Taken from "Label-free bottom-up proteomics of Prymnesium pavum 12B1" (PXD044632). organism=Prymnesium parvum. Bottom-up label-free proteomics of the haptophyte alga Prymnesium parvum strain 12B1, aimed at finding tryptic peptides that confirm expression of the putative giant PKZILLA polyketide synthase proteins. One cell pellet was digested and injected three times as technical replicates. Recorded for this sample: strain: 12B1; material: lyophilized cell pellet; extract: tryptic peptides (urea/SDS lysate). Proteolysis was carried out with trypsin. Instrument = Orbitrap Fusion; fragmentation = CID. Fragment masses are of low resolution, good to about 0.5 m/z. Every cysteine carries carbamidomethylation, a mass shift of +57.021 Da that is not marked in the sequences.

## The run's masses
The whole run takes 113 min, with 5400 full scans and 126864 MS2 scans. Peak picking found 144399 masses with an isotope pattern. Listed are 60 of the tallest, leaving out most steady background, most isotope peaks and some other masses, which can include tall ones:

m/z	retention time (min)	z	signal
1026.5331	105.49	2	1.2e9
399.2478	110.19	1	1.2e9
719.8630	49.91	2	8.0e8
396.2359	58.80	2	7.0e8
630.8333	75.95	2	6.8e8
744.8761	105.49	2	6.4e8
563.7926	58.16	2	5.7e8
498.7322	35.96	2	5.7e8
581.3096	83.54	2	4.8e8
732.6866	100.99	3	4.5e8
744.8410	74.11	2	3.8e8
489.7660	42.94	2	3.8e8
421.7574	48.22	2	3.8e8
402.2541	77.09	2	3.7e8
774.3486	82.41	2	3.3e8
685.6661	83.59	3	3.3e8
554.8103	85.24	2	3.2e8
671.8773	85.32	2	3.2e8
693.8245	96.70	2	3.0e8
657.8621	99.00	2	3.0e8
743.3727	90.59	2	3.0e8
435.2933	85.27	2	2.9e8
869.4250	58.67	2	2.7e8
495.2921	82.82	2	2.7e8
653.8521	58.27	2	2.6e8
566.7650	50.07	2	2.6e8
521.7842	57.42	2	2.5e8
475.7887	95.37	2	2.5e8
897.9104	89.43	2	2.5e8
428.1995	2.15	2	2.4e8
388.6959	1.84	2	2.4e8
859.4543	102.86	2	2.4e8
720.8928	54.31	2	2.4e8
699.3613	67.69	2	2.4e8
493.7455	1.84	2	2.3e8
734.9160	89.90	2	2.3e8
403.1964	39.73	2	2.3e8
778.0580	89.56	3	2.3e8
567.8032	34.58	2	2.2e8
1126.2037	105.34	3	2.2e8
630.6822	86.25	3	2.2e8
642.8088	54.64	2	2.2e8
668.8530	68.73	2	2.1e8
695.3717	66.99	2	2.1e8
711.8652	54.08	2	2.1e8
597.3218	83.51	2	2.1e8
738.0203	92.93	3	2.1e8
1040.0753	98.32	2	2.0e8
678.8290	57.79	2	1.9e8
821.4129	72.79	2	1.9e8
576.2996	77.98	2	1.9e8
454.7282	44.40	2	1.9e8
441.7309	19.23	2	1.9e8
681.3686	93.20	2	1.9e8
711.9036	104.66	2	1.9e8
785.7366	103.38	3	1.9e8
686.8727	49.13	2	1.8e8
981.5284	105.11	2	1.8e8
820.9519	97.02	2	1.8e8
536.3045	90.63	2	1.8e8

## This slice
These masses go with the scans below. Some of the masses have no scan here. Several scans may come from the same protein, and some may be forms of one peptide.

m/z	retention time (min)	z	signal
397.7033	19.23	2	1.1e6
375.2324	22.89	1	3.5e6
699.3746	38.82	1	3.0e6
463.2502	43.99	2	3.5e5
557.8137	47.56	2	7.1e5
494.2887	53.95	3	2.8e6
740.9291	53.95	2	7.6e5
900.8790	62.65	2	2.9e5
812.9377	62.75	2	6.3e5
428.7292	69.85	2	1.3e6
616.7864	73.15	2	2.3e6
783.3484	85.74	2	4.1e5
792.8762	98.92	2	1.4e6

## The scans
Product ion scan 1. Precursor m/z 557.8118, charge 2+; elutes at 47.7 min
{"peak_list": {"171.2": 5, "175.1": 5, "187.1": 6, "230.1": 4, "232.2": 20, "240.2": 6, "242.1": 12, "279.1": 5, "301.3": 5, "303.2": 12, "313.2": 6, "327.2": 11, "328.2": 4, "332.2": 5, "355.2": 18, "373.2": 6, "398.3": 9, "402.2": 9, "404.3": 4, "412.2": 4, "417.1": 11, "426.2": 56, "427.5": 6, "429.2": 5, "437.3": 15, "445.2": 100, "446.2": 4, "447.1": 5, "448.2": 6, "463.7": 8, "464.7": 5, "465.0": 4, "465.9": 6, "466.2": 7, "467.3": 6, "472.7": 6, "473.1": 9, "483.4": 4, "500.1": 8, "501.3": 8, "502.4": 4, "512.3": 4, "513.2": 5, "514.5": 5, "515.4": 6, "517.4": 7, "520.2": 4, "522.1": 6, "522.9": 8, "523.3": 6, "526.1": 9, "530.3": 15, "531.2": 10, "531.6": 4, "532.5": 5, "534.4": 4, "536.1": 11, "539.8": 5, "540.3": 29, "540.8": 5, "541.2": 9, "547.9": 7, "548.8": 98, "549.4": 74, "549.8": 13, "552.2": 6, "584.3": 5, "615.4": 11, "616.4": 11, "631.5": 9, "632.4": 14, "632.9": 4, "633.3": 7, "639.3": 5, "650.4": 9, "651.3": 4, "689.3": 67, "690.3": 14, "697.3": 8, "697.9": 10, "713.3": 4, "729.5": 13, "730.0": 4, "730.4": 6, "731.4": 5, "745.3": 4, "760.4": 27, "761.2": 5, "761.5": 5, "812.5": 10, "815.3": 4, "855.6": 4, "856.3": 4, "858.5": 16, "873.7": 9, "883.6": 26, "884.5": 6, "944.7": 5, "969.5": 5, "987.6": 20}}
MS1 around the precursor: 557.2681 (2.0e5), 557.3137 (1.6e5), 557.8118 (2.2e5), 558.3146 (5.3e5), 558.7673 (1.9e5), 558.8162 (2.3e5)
Top candidate: AVALAGTEVAGR, 99%
Peak assignments: 175.1 y1 | 232.2 y2 | 303.2 y3 | 402.2 y4 | 632.4 y6 | 689.3 y7 | 760.4 y8 | 437.3 y9++ | 171.2 b2 | 242.1 b3 | 355.2 b4 | 426.2 b5 | 483.4 b6 | 584.3 b7 | 812.5 b9 | 883.6 b10 | 615.4 y6-NH3 | 327.2 a4 | 398.3 a5 | 548.8 parent-H2O++ | 690.3 y7 isotope | 884.5 b10 isotope

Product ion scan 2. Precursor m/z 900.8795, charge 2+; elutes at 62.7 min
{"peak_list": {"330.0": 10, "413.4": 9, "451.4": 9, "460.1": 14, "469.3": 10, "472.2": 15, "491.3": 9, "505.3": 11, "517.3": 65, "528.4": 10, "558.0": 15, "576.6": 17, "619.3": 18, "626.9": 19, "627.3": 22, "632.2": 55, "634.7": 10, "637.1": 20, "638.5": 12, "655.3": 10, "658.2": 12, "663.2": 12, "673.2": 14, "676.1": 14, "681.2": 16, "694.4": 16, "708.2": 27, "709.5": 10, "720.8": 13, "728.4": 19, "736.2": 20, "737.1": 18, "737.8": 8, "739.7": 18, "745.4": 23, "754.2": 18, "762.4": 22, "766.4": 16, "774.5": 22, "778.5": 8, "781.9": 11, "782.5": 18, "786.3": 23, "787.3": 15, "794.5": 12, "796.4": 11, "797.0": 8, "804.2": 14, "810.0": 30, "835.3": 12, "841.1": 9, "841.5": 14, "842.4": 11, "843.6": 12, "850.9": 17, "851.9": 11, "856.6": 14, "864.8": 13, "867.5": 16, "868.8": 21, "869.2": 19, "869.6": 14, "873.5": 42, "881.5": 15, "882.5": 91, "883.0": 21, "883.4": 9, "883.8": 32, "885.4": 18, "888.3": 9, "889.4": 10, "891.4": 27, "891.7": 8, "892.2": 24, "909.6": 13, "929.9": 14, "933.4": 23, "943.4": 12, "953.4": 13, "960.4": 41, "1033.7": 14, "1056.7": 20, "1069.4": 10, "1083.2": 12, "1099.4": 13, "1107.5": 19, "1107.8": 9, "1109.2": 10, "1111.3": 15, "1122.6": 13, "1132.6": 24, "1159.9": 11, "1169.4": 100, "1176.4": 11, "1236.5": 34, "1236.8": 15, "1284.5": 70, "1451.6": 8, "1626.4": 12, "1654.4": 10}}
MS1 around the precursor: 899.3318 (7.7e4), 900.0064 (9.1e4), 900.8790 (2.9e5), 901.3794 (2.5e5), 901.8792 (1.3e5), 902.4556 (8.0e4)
Top candidate: SM[Oxidation]DSQEFSQIDPDSAK, 99%
Peak assignments: 517.3 y5 | 632.2 y6 | 745.4 y7 | 873.5 y8 | 960.4 y9 | 1107.5 y10 | 1236.5 y11 | 1451.6 y13 | 694.4 b6 | 841.5 b7 | 1169.4 b10 | 1284.5 b11 | 728.4 y7-NH3 | 676.1 b6-H2O | 891.7 parent-H2O++

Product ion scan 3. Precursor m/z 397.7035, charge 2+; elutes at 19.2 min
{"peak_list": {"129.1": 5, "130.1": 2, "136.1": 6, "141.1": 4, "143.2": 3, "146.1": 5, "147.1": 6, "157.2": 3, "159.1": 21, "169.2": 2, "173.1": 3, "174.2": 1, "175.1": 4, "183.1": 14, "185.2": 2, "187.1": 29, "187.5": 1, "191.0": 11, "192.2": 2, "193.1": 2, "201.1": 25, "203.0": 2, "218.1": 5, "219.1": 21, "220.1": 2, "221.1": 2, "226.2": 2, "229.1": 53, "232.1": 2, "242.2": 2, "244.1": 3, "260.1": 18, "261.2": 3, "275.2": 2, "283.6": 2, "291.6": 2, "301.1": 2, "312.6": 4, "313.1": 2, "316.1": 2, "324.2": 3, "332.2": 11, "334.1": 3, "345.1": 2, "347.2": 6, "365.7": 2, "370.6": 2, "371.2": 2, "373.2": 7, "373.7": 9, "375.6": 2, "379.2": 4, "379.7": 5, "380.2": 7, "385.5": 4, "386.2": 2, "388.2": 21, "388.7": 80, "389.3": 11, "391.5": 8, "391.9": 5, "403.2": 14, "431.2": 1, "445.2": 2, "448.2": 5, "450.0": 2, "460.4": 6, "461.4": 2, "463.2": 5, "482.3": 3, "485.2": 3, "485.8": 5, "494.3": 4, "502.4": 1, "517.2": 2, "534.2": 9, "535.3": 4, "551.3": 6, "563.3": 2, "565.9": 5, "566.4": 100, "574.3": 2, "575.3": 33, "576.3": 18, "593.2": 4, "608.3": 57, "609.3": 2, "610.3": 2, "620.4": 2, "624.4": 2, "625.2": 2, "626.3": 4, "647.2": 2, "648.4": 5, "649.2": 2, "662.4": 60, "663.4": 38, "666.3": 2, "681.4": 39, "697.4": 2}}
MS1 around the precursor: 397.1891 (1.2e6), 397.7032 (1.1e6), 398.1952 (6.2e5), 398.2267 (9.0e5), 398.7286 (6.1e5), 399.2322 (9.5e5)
Top candidate: IDYAGQK, 99%
Peak assignments: 147.1 y1 | 275.2 y2 | 332.2 y3 | 403.2 y4 | 566.4 y5 | 681.4 y6 | 229.1 b2 | 463.2 b4 | 648.4 b6 | 129.1 y1-H2O | 201.1 a2 | 388.7 parent-H2O++ | 136.1 imm. Y | 649.2 b6 isotope

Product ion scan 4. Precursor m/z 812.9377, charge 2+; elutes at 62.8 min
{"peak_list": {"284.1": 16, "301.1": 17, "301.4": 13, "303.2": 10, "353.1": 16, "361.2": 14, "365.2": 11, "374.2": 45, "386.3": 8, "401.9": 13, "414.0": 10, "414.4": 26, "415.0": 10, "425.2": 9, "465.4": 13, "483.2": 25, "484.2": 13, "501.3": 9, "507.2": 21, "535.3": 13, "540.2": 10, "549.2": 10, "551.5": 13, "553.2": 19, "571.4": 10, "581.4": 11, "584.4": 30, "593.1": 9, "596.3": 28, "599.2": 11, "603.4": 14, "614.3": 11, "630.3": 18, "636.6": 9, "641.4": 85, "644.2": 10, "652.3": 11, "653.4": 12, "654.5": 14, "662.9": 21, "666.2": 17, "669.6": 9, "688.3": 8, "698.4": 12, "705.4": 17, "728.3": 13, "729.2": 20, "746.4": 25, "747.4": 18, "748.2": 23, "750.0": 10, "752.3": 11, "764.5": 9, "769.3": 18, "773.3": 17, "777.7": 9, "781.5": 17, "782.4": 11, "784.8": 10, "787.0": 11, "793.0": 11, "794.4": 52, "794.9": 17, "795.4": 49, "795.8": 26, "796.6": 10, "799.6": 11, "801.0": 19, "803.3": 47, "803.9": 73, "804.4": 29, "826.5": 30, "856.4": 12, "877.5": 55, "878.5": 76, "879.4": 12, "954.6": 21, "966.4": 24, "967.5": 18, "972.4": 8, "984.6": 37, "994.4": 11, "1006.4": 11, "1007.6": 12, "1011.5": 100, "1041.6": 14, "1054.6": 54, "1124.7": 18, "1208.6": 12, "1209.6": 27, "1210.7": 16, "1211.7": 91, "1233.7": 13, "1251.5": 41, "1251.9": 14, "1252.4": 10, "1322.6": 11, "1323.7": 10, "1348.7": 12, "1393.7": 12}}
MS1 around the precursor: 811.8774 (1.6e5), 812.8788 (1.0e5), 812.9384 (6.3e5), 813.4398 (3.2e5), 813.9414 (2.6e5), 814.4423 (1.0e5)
Top candidate: TQAISLGQGQGPIAQR, 99%
Peak assignments: 303.2 y2 | 374.2 y3 | 584.4 y5 | 641.4 y6 | 826.5 y8 | 954.6 y9 | 1011.5 y10 | 1124.7 y11 | 1211.7 y12 | 662.9 y13++ | 698.4 y14++ | 301.1 b3 | 501.3 b5 | 614.3 b6 | 856.4 b9 | 984.6 b10 | 1041.6 b11 | 284.1 b3-NH3 | 483.2 b5-H2O | 596.3 b6-H2O | 653.4 b7-H2O | 1233.7 b13-H2O | 386.3 a4 | 803.9 parent-H2O++

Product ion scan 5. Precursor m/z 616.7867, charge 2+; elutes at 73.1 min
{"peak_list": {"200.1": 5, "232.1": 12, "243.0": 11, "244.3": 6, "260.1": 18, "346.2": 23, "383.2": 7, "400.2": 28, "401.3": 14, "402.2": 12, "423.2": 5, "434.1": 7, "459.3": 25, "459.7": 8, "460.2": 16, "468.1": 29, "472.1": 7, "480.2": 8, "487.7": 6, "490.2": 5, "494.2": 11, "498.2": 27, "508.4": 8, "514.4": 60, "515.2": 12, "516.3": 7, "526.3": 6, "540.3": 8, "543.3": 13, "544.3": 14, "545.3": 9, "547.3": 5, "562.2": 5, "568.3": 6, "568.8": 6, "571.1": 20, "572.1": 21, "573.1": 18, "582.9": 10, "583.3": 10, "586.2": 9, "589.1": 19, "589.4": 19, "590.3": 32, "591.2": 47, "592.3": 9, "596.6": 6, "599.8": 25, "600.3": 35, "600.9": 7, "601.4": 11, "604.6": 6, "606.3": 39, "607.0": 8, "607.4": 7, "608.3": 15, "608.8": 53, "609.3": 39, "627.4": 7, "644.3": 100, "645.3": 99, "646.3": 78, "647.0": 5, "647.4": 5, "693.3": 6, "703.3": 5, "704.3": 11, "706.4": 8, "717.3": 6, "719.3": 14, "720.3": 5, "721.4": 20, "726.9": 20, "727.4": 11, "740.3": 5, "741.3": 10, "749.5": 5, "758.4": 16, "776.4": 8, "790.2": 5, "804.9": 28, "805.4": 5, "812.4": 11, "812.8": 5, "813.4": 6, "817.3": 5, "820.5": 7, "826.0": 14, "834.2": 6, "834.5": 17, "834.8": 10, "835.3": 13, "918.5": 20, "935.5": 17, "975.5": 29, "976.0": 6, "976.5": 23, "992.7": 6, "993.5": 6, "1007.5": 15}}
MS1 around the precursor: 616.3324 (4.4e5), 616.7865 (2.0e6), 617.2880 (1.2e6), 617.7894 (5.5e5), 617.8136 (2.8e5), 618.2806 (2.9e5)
Top candidate: not identified

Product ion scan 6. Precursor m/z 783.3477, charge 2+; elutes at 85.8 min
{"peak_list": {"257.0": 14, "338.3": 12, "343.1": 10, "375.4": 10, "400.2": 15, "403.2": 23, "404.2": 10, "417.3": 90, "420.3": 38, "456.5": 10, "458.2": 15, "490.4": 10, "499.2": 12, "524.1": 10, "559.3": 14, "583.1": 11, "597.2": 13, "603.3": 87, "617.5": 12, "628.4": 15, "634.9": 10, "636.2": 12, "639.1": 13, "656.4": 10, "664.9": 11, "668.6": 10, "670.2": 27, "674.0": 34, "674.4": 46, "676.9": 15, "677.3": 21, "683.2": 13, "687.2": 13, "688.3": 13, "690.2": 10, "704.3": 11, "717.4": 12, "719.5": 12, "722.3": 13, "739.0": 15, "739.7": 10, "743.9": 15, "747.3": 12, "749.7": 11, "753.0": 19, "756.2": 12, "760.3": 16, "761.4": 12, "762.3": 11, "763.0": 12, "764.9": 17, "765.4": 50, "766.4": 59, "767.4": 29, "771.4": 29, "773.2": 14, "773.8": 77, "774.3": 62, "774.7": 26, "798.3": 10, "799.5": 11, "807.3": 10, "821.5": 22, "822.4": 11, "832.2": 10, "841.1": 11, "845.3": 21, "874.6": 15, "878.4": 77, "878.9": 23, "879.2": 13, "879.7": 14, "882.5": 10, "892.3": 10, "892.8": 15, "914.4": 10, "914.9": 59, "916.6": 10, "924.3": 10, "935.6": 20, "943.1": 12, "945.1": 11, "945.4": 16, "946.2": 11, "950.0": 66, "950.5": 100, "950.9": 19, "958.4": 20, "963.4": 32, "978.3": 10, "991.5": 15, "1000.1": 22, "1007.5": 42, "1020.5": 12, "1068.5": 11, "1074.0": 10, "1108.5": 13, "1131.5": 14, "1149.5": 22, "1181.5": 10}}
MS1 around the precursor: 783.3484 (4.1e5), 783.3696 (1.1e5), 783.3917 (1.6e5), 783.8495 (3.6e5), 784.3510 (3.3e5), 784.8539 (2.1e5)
Top candidate: GLGDDTEGFAWGGQR, 99%
Peak assignments: 417.3 y4 | 603.3 y5 | 674.4 y6 | 821.5 y7 | 878.4 y8 | 1007.5 y9 | 1108.5 y10 | 458.2 b5 | 559.3 b6 | 688.3 b7 | 963.4 b10 | 1149.5 b11 | 400.2 y4-NH3 | 656.4 y6-H2O | 945.4 b10-H2O | 1131.5 b11-H2O | 774.3 parent-H2O++ | 822.4 y7 isotope | 946.2 b10-H2O isotope

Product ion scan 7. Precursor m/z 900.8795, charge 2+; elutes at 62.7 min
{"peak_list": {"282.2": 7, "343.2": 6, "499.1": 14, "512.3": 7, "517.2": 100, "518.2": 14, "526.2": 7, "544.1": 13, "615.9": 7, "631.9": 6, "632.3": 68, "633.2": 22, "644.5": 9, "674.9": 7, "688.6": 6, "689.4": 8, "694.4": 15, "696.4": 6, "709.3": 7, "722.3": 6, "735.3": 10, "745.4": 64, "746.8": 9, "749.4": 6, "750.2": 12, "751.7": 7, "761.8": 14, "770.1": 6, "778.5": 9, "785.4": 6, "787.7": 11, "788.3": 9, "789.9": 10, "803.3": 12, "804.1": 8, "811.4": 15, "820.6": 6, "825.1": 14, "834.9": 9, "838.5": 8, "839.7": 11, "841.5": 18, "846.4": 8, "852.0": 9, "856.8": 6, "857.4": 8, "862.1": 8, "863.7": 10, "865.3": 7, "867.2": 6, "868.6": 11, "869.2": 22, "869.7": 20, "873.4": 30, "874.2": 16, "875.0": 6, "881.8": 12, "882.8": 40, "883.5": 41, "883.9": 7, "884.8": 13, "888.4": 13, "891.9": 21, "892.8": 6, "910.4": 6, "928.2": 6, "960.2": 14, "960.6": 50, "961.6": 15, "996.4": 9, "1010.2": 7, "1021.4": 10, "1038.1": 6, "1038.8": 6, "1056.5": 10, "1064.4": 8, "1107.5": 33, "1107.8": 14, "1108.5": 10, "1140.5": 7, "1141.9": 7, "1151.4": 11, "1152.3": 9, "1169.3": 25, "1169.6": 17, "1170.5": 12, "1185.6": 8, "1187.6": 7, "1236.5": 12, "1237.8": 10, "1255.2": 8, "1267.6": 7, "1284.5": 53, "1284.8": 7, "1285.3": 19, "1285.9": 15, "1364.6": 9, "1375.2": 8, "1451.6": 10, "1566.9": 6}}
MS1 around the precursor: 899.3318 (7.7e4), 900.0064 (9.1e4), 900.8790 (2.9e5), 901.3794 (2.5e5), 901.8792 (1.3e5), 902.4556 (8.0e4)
The same precursor as scan 2 and at about the same time. Shared peaks include that scan's y5, y6, y7, y8, y9, y10, y11 and y13.
Top candidate: SM[Oxidation]DSQEFSQIDPDSAK, 99%
Peak assignments: 517.2 y5 | 632.3 y6 | 745.4 y7 | 873.4 y8 | 960.6 y9 | 1107.5 y10 | 1236.5 y11 | 1451.6 y13 | 857.4 y15++ | 694.4 b6 | 841.5 b7 | 928.2 b8 | 1056.5 b9 | 1169.6 b10 | 1284.5 b11 | 910.4 b8-H2O | 1151.4 b10-H2O | 1267.6 b11-NH3 | 1364.6 y12 or b12-NH3 | 891.9 parent-H2O++ | 518.2 y5 isotope | 633.2 y6 isotope | 961.6 y9 isotope | 1152.3 b10-H2O isotope | 1170.5 b10 isotope

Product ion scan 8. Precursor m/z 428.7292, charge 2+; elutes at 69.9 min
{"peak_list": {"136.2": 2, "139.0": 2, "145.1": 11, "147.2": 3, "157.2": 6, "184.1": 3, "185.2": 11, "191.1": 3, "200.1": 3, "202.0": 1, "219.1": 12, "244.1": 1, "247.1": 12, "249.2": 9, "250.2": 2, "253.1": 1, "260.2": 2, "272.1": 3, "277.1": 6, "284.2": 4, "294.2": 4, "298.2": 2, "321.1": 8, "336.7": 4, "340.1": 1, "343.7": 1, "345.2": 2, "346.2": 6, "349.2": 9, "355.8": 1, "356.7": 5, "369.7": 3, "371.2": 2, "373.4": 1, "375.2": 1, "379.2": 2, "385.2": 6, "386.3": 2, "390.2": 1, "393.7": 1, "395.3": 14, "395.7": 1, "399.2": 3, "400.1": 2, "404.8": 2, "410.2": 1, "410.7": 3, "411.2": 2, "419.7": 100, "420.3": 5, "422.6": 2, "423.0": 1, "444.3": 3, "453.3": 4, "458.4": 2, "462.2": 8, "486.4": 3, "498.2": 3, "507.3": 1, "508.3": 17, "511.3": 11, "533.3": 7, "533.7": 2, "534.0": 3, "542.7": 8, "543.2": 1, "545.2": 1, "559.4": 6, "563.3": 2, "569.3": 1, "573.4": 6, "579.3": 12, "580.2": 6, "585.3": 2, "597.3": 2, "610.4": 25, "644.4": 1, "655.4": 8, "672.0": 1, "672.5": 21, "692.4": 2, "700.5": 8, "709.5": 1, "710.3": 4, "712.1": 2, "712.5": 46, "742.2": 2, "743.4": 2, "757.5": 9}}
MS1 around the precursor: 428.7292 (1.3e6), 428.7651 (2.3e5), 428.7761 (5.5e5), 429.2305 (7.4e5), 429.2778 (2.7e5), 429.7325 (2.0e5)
Top candidate: GSGFITFK, 99%
Peak assignments: 147.2 y1 | 294.2 y2 | 395.3 y3 | 508.3 y4 | 655.4 y5 | 712.5 y6 | 145.1 b2 | 349.2 b4 | 462.2 b5 | 563.3 b6 | 710.3 b7 | 277.1 y2-NH3 | 184.1 b3-H2O | 444.3 b5-H2O | 419.7 parent-H2O++

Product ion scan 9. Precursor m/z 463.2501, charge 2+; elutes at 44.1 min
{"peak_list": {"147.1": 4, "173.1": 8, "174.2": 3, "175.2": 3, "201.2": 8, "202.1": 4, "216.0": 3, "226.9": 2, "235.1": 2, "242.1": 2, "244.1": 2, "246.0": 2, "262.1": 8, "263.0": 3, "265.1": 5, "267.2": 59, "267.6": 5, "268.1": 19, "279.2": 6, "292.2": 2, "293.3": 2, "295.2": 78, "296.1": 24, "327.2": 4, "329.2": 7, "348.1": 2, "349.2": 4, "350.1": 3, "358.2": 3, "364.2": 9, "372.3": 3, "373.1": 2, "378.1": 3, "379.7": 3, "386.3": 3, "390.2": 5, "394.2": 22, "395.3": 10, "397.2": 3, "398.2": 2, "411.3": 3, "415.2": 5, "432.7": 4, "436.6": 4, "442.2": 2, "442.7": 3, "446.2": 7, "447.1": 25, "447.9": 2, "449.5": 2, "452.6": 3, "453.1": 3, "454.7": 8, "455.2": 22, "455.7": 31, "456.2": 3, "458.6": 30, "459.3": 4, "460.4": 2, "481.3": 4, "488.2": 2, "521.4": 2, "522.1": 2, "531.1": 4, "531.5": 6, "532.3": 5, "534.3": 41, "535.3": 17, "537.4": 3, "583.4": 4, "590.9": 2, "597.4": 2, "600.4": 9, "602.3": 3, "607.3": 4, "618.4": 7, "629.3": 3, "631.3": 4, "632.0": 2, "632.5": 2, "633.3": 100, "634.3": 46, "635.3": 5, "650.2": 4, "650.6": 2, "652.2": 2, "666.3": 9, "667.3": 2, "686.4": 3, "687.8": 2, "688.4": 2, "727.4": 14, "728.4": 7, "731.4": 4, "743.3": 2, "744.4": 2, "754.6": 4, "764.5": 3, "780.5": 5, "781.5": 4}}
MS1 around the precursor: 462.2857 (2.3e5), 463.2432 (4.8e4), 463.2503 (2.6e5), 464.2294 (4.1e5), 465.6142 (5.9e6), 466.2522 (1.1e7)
Top candidate: none found

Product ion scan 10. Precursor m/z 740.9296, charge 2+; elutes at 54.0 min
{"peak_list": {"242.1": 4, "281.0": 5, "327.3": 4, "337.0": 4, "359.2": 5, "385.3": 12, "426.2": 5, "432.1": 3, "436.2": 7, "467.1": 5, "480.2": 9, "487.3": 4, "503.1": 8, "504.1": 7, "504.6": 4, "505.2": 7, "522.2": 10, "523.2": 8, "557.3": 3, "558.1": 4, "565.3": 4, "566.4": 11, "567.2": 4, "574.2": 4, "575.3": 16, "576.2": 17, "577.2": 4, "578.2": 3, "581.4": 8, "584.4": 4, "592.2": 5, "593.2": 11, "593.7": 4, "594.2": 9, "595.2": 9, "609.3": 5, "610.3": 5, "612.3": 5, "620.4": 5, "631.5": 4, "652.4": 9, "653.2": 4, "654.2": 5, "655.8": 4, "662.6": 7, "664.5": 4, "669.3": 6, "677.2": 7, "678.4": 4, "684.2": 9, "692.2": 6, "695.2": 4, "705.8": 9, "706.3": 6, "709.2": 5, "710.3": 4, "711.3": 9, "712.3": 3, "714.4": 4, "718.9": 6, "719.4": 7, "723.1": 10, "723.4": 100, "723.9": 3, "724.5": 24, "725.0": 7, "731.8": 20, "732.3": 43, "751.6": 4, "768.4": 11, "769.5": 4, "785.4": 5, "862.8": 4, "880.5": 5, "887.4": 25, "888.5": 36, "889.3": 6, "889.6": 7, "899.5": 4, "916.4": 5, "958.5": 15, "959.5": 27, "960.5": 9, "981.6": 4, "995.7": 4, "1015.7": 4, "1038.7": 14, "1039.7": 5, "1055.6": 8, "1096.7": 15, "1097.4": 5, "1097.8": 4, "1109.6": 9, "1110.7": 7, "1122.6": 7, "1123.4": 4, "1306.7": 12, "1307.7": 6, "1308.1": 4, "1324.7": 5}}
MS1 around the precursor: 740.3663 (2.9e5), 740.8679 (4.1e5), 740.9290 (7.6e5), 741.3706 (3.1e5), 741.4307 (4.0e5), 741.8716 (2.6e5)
Against scan 1, this peptide measures about 366.24 Da heavier. Shared peaks include scan 1's b3, b5 and b7. Moved by the same mass: scan 1's y3 to 669.3 (y6 here), y4 to 768.4 (y7 here), y7 to 1055.6 (y10 here).
Top candidate: AVALAGTEVAGRPIR, 99%
Peak assignments: 385.3 y3 | 669.3 y6 | 768.4 y7 | 1055.6 y10 | 705.8 y14++ | 242.1 b3 | 426.2 b5 | 584.4 b7 | 1096.7 b12 | 1306.7 b14 | 581.4 y5-NH3 | 652.4 y6-NH3 | 880.5 y8-NH3 | 981.6 y9-NH3 | 1038.7 y10-NH3 | 1109.6 y11-NH3 | 566.4 b7-H2O | 327.3 a4 | 732.3 parent-H2O++ | 567.2 b7-H2O isotope | 653.2 y6-NH3 isotope | 769.5 y7 isotope | 1039.7 y10-NH3 isotope | 1110.7 y11-NH3 isotope | 1307.7 b14 isotope

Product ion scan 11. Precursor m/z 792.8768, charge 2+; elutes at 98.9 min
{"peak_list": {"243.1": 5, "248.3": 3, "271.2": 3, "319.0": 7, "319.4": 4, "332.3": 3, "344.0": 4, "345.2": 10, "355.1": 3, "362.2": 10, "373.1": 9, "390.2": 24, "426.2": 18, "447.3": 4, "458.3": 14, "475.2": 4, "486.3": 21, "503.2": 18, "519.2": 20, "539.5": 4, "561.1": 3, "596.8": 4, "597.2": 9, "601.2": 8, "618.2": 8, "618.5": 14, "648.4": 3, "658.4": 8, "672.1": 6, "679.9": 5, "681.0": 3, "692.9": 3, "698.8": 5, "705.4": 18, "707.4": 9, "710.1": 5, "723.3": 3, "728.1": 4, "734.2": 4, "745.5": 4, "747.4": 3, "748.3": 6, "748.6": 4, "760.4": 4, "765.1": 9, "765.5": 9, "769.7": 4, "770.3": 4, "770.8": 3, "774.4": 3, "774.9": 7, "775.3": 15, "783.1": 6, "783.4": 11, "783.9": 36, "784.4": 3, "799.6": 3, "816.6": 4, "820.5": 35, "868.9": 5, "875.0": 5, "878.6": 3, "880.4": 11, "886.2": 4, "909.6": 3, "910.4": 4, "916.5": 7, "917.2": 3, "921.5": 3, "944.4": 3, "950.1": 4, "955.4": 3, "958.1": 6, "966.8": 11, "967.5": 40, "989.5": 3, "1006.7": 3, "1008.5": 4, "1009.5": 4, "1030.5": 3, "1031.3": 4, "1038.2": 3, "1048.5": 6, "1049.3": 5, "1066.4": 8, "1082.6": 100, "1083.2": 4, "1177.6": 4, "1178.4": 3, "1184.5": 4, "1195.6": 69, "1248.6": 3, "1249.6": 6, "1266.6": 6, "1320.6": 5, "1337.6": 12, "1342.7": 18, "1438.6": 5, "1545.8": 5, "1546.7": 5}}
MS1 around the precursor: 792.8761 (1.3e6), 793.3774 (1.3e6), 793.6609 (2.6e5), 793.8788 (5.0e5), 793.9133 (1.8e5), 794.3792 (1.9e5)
Top candidate: GNAFLDFDSVEAATK, 99%
Peak assignments: 248.3 y2 | 519.2 y5 | 705.4 y7 | 820.5 y8 | 967.5 y9 | 1082.6 y10 | 1195.6 y11 | 1342.7 y12 | 707.4 y13++ | 243.1 b3 | 503.2 b5 | 765.5 b7 | 880.4 b8 | 1066.4 b10 | 1266.6 b12 | 1337.6 b13 | 1438.6 b14 | 373.1 b4-NH3 | 486.3 b5-NH3 | 601.2 b6-NH3 | 747.4 b7-H2O | 1048.5 b10-H2O | 1248.6 b12-H2O | 1249.6 b12-NH3 | 1320.6 b13-NH3 | 362.2 a4 | 390.2 b4 or y4 | 618.5 y6 or b6 | 783.9 parent-H2O++ | 1049.3 b10-H2O isotope

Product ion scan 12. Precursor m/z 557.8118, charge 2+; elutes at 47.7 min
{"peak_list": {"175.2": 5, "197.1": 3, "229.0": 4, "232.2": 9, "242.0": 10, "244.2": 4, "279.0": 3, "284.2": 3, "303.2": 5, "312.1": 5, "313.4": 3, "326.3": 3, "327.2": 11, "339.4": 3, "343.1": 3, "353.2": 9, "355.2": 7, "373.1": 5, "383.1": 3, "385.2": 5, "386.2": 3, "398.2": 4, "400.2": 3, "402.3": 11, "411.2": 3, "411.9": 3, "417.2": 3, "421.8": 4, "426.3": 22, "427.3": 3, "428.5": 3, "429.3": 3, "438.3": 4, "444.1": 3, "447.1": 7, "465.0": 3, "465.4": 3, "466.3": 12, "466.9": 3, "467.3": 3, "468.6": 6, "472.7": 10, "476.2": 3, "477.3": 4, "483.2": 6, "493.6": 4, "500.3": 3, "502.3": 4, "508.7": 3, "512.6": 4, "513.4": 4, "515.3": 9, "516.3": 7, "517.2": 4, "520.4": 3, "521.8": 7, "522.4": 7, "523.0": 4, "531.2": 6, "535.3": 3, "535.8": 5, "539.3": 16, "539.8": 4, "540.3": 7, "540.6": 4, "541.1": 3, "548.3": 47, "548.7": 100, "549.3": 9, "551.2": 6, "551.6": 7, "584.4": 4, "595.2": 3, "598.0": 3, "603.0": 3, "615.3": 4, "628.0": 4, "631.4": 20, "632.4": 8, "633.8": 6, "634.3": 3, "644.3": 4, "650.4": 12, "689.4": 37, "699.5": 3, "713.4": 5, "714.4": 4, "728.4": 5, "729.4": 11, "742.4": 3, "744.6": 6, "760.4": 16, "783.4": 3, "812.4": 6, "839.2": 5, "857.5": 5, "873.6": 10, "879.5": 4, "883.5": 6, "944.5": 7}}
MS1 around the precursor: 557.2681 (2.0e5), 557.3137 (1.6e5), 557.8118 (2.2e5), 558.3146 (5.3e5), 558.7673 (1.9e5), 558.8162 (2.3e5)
Same precursor as scan 1 and at about the same time. Shared peaks include that scan's b10, y1, y2, y3, y4, y6, y7 and y8.
Top candidate: AVALAGTEVAGR, 99%
Peak assignments: 175.2 y1 | 232.2 y2 | 303.2 y3 | 402.3 y4 | 531.2 y5 | 632.4 y6 | 689.4 y7 | 760.4 y8 | 873.6 y9 | 944.5 y10 | 472.7 y10++ | 242.0 b3 | 355.2 b4 | 426.3 b5 | 483.2 b6 | 584.4 b7 | 713.4 b8 | 812.4 b9 | 883.5 b10 | 615.3 y6-NH3 | 742.4 y8-H2O | 327.2 a4 | 548.7 parent-H2O++ | 427.3 b5 isotope

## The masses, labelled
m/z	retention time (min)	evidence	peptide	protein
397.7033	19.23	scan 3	IDYAGQK	RRM domain-containing protein (A0AB34JYM3)
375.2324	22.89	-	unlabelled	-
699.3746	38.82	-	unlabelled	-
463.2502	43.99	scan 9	unlabelled	-
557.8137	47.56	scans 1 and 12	AVALAGTEVAGR	RRM domain-containing protein (A0AB34JYM3)
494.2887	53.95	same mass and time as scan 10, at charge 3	AVALAGTEVAGRPIR	RRM domain-containing protein (A0AB34JYM3)
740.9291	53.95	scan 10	AVALAGTEVAGRPIR	RRM domain-containing protein (A0AB34JYM3)
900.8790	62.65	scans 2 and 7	SM[Oxidation]DSQEFSQIDPDSAK	Uncharacterized protein (A0AB34JQX0)
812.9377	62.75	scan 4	TQAISLGQGQGPIAQR	Uncharacterized protein (A0AB34J5F6)
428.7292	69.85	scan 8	GSGFITFK	RRM domain-containing protein (A0AB34JYM3)
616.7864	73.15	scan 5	unlabelled	-
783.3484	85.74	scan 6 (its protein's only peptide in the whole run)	GLGDDTEGFAWGGQR	Uncharacterized protein (A0AB34K2K1) (rests on one peptide)
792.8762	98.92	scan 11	GNAFLDFDSVEAATK	RRM domain-containing protein (A0AB34JYM3)

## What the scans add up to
- Scans 1, 3, 8, 10, 11 and 12: 5 peptides of RRM domain-containing protein (AB1Y20_020853, A0AB34JYM3). These scans cover residues 183-190, 278-307 and 417-423 of its 433 residues.